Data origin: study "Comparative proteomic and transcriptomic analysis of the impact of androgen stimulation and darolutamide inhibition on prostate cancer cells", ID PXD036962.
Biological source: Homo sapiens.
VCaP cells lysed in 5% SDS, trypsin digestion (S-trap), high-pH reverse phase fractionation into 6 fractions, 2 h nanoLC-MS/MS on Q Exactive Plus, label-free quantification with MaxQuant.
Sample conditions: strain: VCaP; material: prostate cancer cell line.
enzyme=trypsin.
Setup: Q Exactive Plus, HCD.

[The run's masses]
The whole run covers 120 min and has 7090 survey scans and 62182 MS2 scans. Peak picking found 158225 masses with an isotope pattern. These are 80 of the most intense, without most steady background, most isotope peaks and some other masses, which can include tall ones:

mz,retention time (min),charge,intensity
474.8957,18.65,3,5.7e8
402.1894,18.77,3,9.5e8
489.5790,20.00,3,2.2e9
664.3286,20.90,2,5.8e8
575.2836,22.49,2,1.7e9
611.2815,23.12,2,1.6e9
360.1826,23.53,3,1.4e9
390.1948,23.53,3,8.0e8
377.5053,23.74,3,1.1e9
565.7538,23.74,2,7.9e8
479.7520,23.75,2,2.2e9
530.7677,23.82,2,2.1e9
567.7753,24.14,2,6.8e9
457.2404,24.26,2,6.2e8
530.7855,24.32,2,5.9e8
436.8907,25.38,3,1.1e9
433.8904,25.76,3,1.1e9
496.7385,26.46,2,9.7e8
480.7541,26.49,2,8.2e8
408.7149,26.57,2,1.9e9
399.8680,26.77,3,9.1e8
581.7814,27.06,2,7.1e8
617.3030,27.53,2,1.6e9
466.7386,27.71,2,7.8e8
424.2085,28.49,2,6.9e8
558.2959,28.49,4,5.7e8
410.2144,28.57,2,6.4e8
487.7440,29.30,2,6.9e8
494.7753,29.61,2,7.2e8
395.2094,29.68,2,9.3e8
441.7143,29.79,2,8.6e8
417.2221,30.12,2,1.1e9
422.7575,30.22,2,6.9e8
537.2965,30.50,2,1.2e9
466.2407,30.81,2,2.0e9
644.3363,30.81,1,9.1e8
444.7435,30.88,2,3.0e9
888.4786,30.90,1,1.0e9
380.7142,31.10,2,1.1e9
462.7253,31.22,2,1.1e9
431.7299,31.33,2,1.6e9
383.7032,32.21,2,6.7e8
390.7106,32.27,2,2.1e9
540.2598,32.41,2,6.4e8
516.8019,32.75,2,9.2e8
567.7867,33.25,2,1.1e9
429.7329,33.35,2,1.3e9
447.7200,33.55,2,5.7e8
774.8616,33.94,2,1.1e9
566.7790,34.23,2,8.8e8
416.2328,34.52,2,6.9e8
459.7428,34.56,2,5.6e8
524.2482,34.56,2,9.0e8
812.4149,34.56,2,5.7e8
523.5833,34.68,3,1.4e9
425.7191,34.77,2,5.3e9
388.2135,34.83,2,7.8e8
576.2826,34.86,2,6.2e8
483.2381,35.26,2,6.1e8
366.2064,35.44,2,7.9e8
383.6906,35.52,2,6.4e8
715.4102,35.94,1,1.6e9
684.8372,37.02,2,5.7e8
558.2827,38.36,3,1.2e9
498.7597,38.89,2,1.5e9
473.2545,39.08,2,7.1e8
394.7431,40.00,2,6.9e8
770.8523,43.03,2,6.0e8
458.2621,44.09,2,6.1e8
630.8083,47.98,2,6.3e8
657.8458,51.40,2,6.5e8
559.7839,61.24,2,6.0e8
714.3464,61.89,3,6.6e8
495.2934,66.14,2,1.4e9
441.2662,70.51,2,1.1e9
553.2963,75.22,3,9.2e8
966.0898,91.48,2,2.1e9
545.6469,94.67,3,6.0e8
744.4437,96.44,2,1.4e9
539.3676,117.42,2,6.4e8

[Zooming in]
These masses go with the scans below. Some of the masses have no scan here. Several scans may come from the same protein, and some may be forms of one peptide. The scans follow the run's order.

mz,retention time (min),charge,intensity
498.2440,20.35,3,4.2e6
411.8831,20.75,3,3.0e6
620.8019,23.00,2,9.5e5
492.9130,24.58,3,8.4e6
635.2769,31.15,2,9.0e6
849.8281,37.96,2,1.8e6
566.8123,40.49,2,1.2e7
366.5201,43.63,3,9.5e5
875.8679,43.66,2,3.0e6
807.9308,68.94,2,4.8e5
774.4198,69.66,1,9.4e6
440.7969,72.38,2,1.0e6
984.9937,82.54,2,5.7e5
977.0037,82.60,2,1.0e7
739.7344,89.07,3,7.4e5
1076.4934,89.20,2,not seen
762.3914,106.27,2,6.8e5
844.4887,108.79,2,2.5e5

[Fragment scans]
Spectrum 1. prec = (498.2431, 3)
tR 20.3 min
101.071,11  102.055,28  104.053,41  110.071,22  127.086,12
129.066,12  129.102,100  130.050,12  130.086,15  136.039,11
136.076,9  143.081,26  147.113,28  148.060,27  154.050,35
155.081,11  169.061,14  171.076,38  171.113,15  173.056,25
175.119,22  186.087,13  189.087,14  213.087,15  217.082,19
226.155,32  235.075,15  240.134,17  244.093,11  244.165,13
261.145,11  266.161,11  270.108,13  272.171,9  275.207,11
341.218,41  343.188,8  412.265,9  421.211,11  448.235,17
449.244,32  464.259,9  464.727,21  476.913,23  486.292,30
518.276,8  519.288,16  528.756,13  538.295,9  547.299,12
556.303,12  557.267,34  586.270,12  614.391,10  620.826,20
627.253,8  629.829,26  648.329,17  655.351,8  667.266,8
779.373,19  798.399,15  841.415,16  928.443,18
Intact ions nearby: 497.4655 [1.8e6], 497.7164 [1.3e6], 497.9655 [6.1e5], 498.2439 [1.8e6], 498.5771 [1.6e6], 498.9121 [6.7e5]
Best match: SM[Oxidation]EEEKEKPKLE 90%
Source protein: Androgen-induced gene 1 protein (AIG1, Q9NVV5)
Fragment ions: 104.053 [imm. M] | 171.076 [b2-CH4SO] | 486.292 [y4] | 102.055 [imm. E] | 148.060 [y1] | 629.829 [y10++] | 476.913 [parent-CH4SO+++] | 620.826 [y10-H2O++] | 235.075 [b2] | 130.050 [y1-H2O] | 556.303 [y9-H2O++] | 261.145 [y2] | 614.391 [y5]

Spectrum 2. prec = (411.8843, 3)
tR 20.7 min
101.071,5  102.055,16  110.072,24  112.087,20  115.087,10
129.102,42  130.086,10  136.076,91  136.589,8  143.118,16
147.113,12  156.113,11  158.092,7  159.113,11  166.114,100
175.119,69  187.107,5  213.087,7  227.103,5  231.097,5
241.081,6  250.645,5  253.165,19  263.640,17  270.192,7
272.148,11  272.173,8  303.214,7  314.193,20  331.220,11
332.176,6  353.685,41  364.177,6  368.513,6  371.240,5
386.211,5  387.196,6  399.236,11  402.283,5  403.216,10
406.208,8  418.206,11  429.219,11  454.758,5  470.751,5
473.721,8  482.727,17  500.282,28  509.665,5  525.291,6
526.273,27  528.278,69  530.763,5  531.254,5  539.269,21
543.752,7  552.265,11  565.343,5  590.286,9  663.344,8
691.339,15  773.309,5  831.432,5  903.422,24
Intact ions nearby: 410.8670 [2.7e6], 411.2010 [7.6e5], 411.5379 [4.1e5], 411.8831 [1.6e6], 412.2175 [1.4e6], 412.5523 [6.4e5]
Best match: RIIEEM[Oxidation]DRR 98%
Source protein: Glutamate receptor 3 (GRIA3, P42263)
Fragment ions: 166.114 [y2++] | 175.119 [y1] | 903.422 [b7] | 539.269 [y8++] | 314.193 [y2-NH3] | 112.087 [imm. R-NH3] | 253.165 [b2-NH3] | 482.727 [y7++] | 102.055 [imm. E] | 331.220 [y2] | 429.219 [y3-NH3] | 406.208 [parent-NH3+++] | 473.721 [y7-H2O++] | 270.192 [b2] | 158.092 [y1-NH3] | 530.763 [y8-NH3++]

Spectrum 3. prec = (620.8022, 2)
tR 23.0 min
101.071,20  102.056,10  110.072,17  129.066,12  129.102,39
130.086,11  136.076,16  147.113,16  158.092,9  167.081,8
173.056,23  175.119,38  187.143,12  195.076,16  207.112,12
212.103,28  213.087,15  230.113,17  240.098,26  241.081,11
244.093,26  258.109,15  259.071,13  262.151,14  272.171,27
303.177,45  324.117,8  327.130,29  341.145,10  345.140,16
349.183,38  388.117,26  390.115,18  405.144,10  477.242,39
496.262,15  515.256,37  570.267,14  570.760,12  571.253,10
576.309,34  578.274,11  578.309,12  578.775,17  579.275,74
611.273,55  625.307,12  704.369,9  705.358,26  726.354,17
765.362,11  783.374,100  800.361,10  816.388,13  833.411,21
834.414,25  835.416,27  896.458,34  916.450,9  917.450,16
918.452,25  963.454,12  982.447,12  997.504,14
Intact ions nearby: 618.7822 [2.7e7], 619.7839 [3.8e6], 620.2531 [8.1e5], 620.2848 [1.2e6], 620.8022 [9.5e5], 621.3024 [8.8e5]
Best match: DGATLGTESHPR 99%
Source protein: Protein sidekick-2 (SDK2, Q58EX2)
Fragment ions: 783.374 [y7] | 175.119 [y1] | 896.458 [y8] | 327.130 [b4-H2O] | 212.103 [int(GAT-H2O)] | 272.171 [y2] | 244.093 [b3] | 173.056 [b2] | 230.113 [int(GAT)] | 726.354 [y6] | 110.072 [imm. H] | 345.140 [b4] | 496.262 [y4] | 997.504 [y9] | 625.307 [y5] | 765.362 [y7-H2O] | 102.056 [imm. E] | 158.092 [y1-NH3]
Likely co-fragmented peptide: QEM[Oxidation]QEVQSSR/2 at m/z 619.28, with 258.109 [b2] | 262.151 [y2] | 349.183 [y3] | 405.144 [b3] | 477.242 [y4] | 576.309 [y5] | 833.411 [y7]

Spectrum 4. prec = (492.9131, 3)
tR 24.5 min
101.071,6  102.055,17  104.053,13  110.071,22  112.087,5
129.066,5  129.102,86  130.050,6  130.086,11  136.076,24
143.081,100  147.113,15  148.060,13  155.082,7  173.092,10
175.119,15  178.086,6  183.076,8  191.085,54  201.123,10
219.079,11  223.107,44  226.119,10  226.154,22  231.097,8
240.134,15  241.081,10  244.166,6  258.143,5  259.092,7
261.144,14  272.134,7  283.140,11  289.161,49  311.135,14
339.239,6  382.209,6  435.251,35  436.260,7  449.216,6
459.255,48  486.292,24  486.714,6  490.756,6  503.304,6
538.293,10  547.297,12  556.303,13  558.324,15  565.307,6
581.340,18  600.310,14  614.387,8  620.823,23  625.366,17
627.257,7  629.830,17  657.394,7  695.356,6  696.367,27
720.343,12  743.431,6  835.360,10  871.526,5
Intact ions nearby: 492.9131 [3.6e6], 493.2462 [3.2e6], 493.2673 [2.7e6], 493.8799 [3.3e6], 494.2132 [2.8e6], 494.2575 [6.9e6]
Against scan 1, this peptide measures about 15.99 Da lighter. The peaks in common include that scan's y1, y2, y4, y5 and y10++. Shifted by that mass: that scan's b2 to 219.079.
Best match: SMEEEKEKPKLE 99%
Source protein: Androgen-induced gene 1 protein (AIG1, Q9NVV5)
Fragment ions: 191.085 [a2] | 486.292 [y4] | 620.823 [y10-H2O++] | 629.830 [y10++] | 102.055 [imm. E] | 261.144 [y2] | 148.060 [y1] | 104.053 [imm. M] | 556.303 [y9-H2O++] | 219.079 [b2] | 614.387 [y5] | 743.431 [y6] | 339.239 [int(PKL)] | 565.307 [y9++] | 695.356 [y11++] | 130.050 [y1-H2O] | 871.526 [y7]

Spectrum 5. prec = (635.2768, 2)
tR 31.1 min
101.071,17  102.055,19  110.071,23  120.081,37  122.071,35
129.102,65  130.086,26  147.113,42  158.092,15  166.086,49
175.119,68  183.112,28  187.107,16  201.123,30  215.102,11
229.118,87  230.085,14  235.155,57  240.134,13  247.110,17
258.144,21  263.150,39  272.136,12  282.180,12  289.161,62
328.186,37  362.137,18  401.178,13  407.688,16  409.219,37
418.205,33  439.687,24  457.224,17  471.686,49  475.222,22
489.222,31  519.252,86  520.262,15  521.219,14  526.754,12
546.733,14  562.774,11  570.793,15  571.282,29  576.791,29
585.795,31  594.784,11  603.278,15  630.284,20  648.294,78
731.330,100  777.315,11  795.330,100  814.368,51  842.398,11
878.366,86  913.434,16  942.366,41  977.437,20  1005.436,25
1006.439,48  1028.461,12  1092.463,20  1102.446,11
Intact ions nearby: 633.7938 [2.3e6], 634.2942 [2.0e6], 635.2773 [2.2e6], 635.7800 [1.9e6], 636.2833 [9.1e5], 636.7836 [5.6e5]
Best match: LDVM[Oxidation]M[Oxidation]ETENR 99%
Source protein: Lysosomal alpha-glucosidase (GAA, P10253)
Fragment ions: 731.330 [y6-CH4SO] | 795.330 [y6] | 229.118 [b2] | 519.252 [y4] | 878.366 [y7-CH4SO] | 648.294 [y5] | 175.119 [y1] | 289.161 [y2] | 471.686 [y7++] | 942.366 [y7] | 328.186 [b3] | 418.205 [y3] | 489.222 [y8-CH4SO++] | 201.123 [a2] | 439.687 [y7-CH4SO++] | 475.222 [b4] | 630.284 [y5-H2O] | 977.437 [y8-CH4SO] | 1092.463 [y9-CH4SO] | 102.055 [imm. E] | 362.137 [int(DVM[Oxidation])] | 603.278 [parent-CH4SO++] | 158.092 [y1-NH3] | 521.219 [y8++] | 401.178 [y3-NH3] | 272.136 [y2-NH3] | 777.315 [y6-H2O]

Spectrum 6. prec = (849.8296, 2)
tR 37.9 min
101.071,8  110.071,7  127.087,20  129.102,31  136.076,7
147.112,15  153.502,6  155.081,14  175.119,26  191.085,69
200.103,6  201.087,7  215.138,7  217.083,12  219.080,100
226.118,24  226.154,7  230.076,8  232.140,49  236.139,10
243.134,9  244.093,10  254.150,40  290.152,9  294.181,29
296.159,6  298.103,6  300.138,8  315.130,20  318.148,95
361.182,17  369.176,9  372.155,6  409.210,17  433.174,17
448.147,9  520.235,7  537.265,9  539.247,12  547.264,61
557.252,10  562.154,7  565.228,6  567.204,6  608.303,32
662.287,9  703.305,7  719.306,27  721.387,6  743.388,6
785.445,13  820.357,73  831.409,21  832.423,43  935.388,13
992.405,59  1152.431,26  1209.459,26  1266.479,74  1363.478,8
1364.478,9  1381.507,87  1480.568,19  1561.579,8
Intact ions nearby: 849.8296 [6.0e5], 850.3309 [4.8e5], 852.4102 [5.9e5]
Best match: M[Oxidation]AVDGGC[Carbamidomethyl]GDTGDWEGR 99%
Source protein: NEDD8-activating enzyme E1 catalytic subunit (UBA3, Q8TBC4)
Fragment ions: 219.080 [b2] | 318.148 [b3] | 1381.507 [y13] | 1266.479 [y12] | 820.357 [y7] | 191.085 [a2] | 547.264 [y4] | 992.405 [y9] | 232.140 [y2] | 254.150 [b3-CH4SO] | 719.306 [y6] | 1152.431 [y10] | 1209.459 [y11] | 175.119 [y1] | 1480.568 [y14] | 361.182 [y3] | 433.174 [b4] | 155.081 [b2-CH4SO] | 935.388 [y8] | 217.083 [int(DT)] | 662.287 [y5] | 369.176 [b4-CH4SO] | 1364.478 [y13-NH3] | 290.152 [a3] | 300.138 [b3-H2O] | 230.076 [int(DGG)]

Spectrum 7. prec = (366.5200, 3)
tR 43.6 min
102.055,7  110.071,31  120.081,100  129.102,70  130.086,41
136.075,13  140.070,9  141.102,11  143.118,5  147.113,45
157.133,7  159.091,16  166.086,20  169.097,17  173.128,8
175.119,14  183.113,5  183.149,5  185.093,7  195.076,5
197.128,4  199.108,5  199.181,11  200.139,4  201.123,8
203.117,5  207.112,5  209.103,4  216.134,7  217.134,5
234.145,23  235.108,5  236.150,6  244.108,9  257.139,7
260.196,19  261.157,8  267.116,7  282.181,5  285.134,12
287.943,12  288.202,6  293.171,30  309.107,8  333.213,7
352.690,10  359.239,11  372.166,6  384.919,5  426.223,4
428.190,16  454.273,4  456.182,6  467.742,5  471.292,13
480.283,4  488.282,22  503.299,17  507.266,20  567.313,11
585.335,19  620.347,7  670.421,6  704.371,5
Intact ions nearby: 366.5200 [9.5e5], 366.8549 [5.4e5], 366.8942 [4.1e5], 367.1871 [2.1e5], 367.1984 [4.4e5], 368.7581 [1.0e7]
Best match: VM[Oxidation]FHSFVSK 99%
Source protein: Suppressor of SWI4 1 homolog (PPAN, Q9NQ55)
Fragment ions: 120.081 [imm. F] | 129.102 [y1-H2O] | 147.113 [y1] | 130.086 [y1-NH3] | 110.071 [imm. H] | 234.145 [y2] | 567.313 [y5] | 352.690 [y6++] | 216.134 [y2-H2O] | 333.213 [y3] | 372.166 [int(FHS)] | 704.371 [y6] | 183.113 [b2-CH4SO] | 480.283 [y4] | 426.223 [y7++]

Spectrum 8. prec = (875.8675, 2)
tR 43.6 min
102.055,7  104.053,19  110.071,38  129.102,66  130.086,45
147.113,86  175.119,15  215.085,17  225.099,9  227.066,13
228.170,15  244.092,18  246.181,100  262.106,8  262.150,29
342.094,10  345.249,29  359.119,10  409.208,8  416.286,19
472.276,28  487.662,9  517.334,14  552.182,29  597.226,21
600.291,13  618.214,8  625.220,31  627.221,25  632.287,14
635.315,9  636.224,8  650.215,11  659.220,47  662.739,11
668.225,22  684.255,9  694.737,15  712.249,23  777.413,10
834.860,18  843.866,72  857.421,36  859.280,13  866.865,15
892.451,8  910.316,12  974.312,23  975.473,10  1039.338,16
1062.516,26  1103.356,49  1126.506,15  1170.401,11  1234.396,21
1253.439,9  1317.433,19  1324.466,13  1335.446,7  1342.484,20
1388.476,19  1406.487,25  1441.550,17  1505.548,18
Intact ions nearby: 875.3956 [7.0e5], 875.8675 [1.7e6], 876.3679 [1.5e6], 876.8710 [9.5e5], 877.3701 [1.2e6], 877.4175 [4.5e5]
Best match: [Acetyl]-SDQDHSM[Oxidation]DEMTAVVK 99%
Source protein: Transcription factor Sp1 (SP1, P08047)
Fragment ions: 246.181 [y2] | 147.113 [y1] | 843.866 [parent-CH4SO++] | 129.102 [y1-H2O] | 1103.356 [b9] | 659.220 [b11-H2O++] | 130.086 [y1-NH3] | 110.071 [imm. H] | 625.220 [b5] | 552.182 [b9++] | 345.249 [y3] | 1062.516 [y10-CH4SO] | 1406.487 [b12] | 974.312 [b8] | 712.249 [b6] | 668.225 [b11++] | 597.226 [a5] | 1234.396 [b10] | 1342.484 [b12-CH4SO] | 1388.476 [b12-H2O] | 416.286 [y4] | 1317.433 [b11-H2O] | 104.053 [imm. M] | 1505.548 [b13] | 244.092 [int(DQ)] | 1441.550 [b13-CH4SO] | 1126.506 [y10] | 694.737 [b12-H2O++] | 866.865 [parent-H2O++] | 228.170 [y2-H2O] | 517.334 [y5] | 632.287 [y11++] | 600.291 [y11-CH4SO++] | 859.280 [b7] | 227.066 [b2-H2O] | 910.316 [b8-CH4SO] | 1170.401 [b10-CH4SO] | 777.413 [y7] | 359.119 [int(DQD)] | 684.255 [a6] | 487.662 [b8++] | 225.099 [int(HS)] | 892.451 [y8] | 1335.446 [b11] | 102.055 [a1]

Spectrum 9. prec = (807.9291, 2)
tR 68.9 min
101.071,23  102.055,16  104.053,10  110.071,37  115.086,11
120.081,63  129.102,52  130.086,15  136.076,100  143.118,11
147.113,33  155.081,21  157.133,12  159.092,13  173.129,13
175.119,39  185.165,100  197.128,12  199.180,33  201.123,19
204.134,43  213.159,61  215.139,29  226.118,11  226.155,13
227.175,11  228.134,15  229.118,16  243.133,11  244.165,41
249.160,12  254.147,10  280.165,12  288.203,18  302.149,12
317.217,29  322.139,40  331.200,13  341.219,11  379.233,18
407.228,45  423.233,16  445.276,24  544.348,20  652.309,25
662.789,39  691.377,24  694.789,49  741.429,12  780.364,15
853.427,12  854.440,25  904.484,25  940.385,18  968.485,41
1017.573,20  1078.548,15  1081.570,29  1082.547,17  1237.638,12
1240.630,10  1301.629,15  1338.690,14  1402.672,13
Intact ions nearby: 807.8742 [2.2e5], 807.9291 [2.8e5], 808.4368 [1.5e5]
Best match: VLTGYLNYM[Oxidation]VQLGK 99%
Source protein: Endothelin-converting enzyme 1 (ECE1, P42892)
Fragment ions: 136.076 [imm. Y] | 185.165 [a2] | 213.159 [b2] | 129.102 [y1-H2O] | 204.134 [y2] | 968.485 [y8] | 322.139 [int(TGY)] | 147.113 [y1] | 1081.570 [y9] | 317.217 [y3] | 854.440 [y7] | 904.484 [y8-CH4SO] | 445.276 [y4] | 691.377 [y6] | 101.071 [imm. Q] | 544.348 [y5] | 1017.573 [y9-CH4SO] | 130.086 [y1-NH3] | 341.219 [int(VQL)] | 104.053 [imm. M]

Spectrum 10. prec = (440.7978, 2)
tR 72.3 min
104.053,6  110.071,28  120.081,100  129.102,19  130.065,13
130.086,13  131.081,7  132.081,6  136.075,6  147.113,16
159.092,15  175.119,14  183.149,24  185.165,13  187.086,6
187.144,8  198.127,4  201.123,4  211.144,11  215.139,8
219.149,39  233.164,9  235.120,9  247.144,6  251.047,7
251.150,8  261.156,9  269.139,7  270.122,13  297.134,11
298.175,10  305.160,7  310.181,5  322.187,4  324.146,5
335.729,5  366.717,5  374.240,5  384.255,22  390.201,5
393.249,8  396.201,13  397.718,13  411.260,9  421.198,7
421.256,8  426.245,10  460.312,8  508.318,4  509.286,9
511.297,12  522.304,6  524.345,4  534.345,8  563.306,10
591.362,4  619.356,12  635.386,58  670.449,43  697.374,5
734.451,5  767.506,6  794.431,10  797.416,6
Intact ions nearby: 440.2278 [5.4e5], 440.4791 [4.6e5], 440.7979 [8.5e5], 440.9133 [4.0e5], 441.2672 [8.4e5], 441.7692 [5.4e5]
Best match: LPLPVTIK 55%
Fragment ions: 670.449 [y6] | 183.149 [a2] | 384.255 [y7++] | 129.102 [y1-H2O] | 147.113 [y1] | 130.086 [y1-NH3] | 211.144 [b2] | 460.312 [y4] | 767.506 [y7] | 335.729 [y6++]

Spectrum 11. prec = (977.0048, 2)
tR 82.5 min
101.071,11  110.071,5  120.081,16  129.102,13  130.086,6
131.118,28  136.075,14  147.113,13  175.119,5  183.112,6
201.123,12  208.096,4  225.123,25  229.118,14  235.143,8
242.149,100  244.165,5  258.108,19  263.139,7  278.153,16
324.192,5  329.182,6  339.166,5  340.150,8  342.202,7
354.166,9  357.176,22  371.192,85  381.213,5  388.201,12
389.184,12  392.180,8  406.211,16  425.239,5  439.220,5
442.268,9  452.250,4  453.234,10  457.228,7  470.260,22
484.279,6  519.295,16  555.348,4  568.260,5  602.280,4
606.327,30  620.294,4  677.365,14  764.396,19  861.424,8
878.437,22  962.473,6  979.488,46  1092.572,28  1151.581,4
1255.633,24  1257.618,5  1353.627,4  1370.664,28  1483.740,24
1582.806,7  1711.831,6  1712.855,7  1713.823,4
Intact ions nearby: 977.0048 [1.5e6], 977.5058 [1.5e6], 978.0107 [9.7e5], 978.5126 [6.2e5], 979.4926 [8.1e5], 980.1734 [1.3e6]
Best match: LQEVLDYLTNSASLQMK 99%
Source protein: NEDD8-activating enzyme E1 catalytic subunit (UBA3, Q8TBC4)
Fragment ions: 242.149 [b2] | 371.192 [b3] | 979.488 [y9] | 606.327 [y5] | 1370.664 [y12] | 1092.572 [y10] | 225.123 [b2-NH3] | 1255.633 [y11] | 1483.740 [y13] | 878.437 [y8] | 357.176 [int(QEV)] | 470.260 [b4] | 258.108 [int(QE)] | 764.396 [y7] | 406.211 [y3] | 519.295 [y4] | 278.153 [y2] | 136.075 [imm. Y] | 229.118 [int(EV)] | 677.365 [y6] | 129.102 [y1-H2O] | 147.113 [y1] | 388.201 [y3-H2O] | 389.184 [y3-NH3] | 201.123 [int(SL)] | 101.071 [imm. Q] | 453.234 [b4-NH3] | 442.268 [a4] | 354.166 [b3-NH3] | 392.180 [int(LDY)] | 1582.806 [y14] | 342.202 [int(EVL)] | 457.228 [int(EVLD)] | 130.086 [y1-NH3] | 329.182 [int(LTN)] | 183.112 [int(SL-H2O)] | 339.166 [int(QEV-H2O)] | 324.192 [int(EVL-H2O)] | 452.250 [b4-H2O] | 1353.627 [y12-NH3]

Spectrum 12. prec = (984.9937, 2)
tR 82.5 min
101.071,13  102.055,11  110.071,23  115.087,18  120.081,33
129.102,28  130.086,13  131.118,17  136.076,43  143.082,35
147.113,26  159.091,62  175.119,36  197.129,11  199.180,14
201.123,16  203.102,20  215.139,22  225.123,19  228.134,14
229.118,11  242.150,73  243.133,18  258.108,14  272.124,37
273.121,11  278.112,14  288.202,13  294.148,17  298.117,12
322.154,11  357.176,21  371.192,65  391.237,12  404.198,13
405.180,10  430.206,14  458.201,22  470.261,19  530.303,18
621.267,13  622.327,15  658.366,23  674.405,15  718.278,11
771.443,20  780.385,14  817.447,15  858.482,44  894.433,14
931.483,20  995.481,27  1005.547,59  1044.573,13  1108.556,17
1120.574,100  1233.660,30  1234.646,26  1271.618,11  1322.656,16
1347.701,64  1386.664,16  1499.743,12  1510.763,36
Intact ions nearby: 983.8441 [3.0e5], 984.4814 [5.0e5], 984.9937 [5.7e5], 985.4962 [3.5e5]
Relative to scan 11, this peptide measures about 15.98 Da heavier. The peaks in common include that scan's b2, b3, b4 and y1. Moved by the same mass: scan 11's y7 to 780.385, y8 to 894.433, y9 to 995.481, y10 to 1108.556, y11 to 1271.618.
Best match: LQEVLDYLTNSASLQM[Oxidation]K 90%
Source protein: NEDD8-activating enzyme E1 catalytic subunit (UBA3, Q8TBC4)
Fragment ions: 242.150 [b2] | 371.192 [b3] | 136.076 [imm. Y] | 129.102 [y1-H2O] | 995.481 [y9] | 147.113 [y1] | 357.176 [int(QEV)] | 931.483 [y9-CH4SO] | 225.123 [b2-NH3] | 470.261 [b4] | 1108.556 [y10] | 294.148 [y2] | 1322.656 [y12-CH4SO] | 1386.664 [y12] | 622.327 [y5] | 780.385 [y7] | 894.433 [y8] | 101.071 [imm. Q] | 404.198 [y3-H2O] | 130.086 [y1-NH3] | 1044.573 [y10-CH4SO] | 1499.743 [y13] | 273.121 [int(NSA)] | 102.055 [imm. E] | 1271.618 [y11] | 405.180 [y3-NH3]
Likely co-fragmented peptide: AAEWYNIDFSLQNQLR/2 at m/z 984.48, with 143.082 [b2] | 175.119 [y1] | 272.124 [b3] | 288.202 [y2] | 458.201 [b4] | 530.303 [y4] | 621.267 [b5] | 658.366 [y5] | 771.443 [y6] | 858.482 [y7] | 1005.547 [y8] | 1120.574 [y9] | 1233.660 [y10] | 1347.701 [y11] | 1510.763 [y12]

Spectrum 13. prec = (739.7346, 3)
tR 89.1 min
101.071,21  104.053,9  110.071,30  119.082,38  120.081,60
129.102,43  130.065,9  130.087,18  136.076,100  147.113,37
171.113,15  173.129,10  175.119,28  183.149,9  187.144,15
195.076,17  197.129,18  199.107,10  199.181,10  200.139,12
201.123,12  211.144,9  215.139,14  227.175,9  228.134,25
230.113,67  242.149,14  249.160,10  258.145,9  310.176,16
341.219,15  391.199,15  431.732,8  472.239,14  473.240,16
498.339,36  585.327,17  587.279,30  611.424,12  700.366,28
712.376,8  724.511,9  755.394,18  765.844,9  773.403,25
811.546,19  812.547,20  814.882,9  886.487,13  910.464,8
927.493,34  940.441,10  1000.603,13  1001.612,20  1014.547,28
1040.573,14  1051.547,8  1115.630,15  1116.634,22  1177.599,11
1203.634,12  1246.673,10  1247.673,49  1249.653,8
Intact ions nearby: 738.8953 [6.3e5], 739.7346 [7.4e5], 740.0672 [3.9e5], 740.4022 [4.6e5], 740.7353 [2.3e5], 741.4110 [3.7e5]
Best match: KEDVISTLQYLNLINYYK 99%
Source protein: Histone acetyltransferase KAT5 (KAT5, Q92993)
Fragment ions: 136.076 [imm. Y] | 129.102 [y1-H2O] | 147.113 [y1] | 927.493 [y7] | 587.279 [y4] | 1014.547 [b9] | 700.366 [y5] | 773.403 [b7] | 101.071 [imm. Q] | 755.394 [b7-H2O] | 130.087 [y1-NH3] | 585.327 [b5] | 310.176 [y2] | 473.240 [y3] | 341.219 [int(LNL)] | 391.199 [int(YLN)] | 472.239 [b4] | 1040.573 [y8] | 886.487 [b8] | 1203.634 [y9] | 1177.599 [b10] | 258.145 [b2] | 910.464 [y7-NH3]

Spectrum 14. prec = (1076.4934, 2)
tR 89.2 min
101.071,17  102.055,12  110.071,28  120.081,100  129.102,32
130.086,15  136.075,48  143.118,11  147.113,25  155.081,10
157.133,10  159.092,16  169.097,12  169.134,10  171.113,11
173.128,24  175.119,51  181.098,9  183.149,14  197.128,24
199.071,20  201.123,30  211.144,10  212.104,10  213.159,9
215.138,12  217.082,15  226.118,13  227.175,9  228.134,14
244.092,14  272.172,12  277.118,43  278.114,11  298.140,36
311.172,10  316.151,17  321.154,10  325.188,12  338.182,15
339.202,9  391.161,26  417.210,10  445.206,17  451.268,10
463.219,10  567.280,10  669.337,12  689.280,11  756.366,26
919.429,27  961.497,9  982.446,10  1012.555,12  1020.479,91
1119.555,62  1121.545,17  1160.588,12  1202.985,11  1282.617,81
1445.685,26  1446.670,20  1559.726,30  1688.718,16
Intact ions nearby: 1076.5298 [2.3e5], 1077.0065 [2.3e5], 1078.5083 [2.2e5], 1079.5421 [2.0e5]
Best match: ESVFENYYVTYSSMIYR at M+1 99%
Source protein: Fibroblast growth factor 13 (FGF13, Q92913)
Fragment ions: 120.081 [imm. F] | 1020.479 [y8] | 1282.617 [y10] | 1119.555 [y9] | 175.119 [y1] | 136.075 [imm. Y] | 277.118 [int(FE)] | 298.140 [b3-H2O] | 1559.726 [y12] | 201.123 [int(VT)] | 919.429 [y7] | 1445.685 [y11] | 391.161 [int(FEN)] | 756.366 [y6] | 173.128 [int(VT-CO)] | 199.071 [b2-H2O] | 445.206 [b4-H2O] | 316.151 [b3] | 338.182 [y2] | 217.082 [b2] | 244.092 [int(EN)] | 102.055 [a1] | 669.337 [y5] | 278.114 [int(NY)] | 689.280 [b6-NH3] | 321.154 [y2-NH3] | 451.268 [y3] | 463.219 [b4]

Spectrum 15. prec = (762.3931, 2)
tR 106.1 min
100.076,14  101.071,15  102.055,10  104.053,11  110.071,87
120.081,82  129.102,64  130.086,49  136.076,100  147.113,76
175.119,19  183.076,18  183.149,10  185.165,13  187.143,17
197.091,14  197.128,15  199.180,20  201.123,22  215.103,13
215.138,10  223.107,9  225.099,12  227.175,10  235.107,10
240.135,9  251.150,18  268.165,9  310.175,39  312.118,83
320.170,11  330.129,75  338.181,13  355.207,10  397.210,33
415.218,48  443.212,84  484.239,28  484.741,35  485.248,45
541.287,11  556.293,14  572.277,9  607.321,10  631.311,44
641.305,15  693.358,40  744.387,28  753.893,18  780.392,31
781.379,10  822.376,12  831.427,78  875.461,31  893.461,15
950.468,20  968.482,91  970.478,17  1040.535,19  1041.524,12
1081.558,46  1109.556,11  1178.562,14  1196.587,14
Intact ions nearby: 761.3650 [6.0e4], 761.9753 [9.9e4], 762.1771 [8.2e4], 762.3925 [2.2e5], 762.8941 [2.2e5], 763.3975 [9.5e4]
Best match: [Formyl]-VSDILHSIFSSYK 90%
Source protein: Importin-5 (IPO5, O00410)
Fragment ions: 136.076 [imm. Y] | 968.482 [y8] | 110.071 [imm. H] | 443.212 [b4] | 312.118 [b3-H2O] | 120.081 [imm. F] | 831.427 [y7] | 147.113 [y1] | 330.129 [b3] | 129.102 [y1-H2O] | 130.086 [y1-NH3] | 415.218 [a4] | 1081.558 [y9] | 485.248 [int(HSIF)] | 631.311 [y5] | 693.358 [b6] | 310.175 [y2] | 484.741 [y8++] | 397.210 [y3] | 875.461 [b8-H2O] | 780.392 [b7] | 744.387 [y6] | 484.239 [y4] | 201.123 [int(SI)] | 950.468 [y8-H2O] | 199.180 [int(IL-CO)] | 1040.535 [b9] | 251.150 [int(LH)] | 893.461 [b8] | 197.091 [b2-H2O] | 100.076 [a1] | 556.293 [b5] | 1196.587 [b11-H2O] | 338.181 [b6-H2O++] | 215.103 [b2] | 225.099 [int(HS)] | 1109.556 [b10-H2O] | 541.287 [y9++] | 227.175 [int(IL)] | 235.107 [int(FS)]

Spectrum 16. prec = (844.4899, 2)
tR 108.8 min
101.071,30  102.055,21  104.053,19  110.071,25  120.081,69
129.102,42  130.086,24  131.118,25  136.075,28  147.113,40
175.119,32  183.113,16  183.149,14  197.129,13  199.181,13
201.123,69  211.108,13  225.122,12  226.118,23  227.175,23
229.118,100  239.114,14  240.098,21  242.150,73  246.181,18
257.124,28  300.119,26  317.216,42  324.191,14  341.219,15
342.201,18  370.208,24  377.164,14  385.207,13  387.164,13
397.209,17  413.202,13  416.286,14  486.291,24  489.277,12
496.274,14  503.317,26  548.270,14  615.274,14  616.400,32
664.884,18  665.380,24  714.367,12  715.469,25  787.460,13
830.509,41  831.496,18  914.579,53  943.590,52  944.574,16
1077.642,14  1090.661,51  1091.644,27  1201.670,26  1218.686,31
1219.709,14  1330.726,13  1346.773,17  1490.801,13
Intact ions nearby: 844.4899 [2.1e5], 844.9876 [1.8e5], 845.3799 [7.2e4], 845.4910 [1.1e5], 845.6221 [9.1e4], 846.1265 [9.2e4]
Best match: EVIQQFIDVLSVAVK 99%
Source protein: Asparagine synthetase domain-containing protein 1 (ASNSD1, Q9NWL6)
Fragment ions: 229.118 [b2] | 242.150 [int(IQ)] | 201.123 [a2] | 120.081 [imm. F] | 943.590 [y9] | 1090.661 [y10] | 129.102 [y1-H2O] | 317.216 [y3] | 830.509 [y8] | 147.113 [y1] | 616.400 [y6] | 1218.686 [y11] | 101.071 [imm. Q] | 257.124 [int(QQ)] | 1201.670 [y11-NH3] | 503.317 [y5] | 715.469 [y7] | 665.380 [y12-NH3++] | 370.208 [int(IQQ)] | 486.291 [y5-NH3] | 130.086 [y1-NH3] | 102.055 [a1] | 342.201 [b3] | 246.181 [y2] | 664.884 [y12-H2O++] | 1346.773 [y12] | 341.219 [int(VIQ)] | 416.286 [y4] | 324.191 [b3-H2O] | 211.108 [b2-H2O]

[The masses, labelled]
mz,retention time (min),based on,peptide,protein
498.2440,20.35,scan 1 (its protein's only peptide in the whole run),SM[Oxidation]EEEKEKPKLE,AIG1 (rests on one peptide)
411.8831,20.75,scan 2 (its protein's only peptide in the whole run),RIIEEM[Oxidation]DRR,GRIA3 (rests on one peptide)
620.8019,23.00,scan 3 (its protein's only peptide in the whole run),DGATLGTESHPR,SDK2 (rests on one peptide)
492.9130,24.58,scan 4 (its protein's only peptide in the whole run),SMEEEKEKPKLE,AIG1 (rests on one peptide)
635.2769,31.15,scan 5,LDVM[Oxidation]M[Oxidation]ETENR,GAA
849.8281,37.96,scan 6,M[Oxidation]AVDGGC[Carbamidomethyl]GDTGDWEGR,UBA3
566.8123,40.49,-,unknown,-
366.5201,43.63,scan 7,VM[Oxidation]FHSFVSK,PPAN
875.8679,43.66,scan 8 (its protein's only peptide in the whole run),[Acetyl]-SDQDHSM[Oxidation]DEMTAVVK,SP1 (rests on one peptide)
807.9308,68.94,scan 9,VLTGYLNYM[Oxidation]VQLGK,ECE1
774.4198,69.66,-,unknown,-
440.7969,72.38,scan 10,LPLPVTIK (uncertain),-
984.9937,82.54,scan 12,LQEVLDYLTNSASLQM[Oxidation]K,UBA3
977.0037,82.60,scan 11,LQEVLDYLTNSASLQMK,UBA3
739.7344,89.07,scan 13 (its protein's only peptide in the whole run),KEDVISTLQYLNLINYYK,KAT5 (rests on one peptide)
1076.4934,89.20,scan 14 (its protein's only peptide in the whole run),ESVFENYYVTYSSMIYR at M+1,FGF13 (rests on one peptide)
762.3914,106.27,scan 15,[Formyl]-VSDILHSIFSSYK,IPO5
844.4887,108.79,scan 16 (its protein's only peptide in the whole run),EVIQQFIDVLSVAVK,ASNSD1 (rests on one peptide)

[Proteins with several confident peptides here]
- Scans 6, 11 and 12: 2 peptides of NEDD8-activating enzyme E1 catalytic subunit (UBA3, Q8TBC4). These scans cover residues 22-37 and 382-398 of its 463 residues.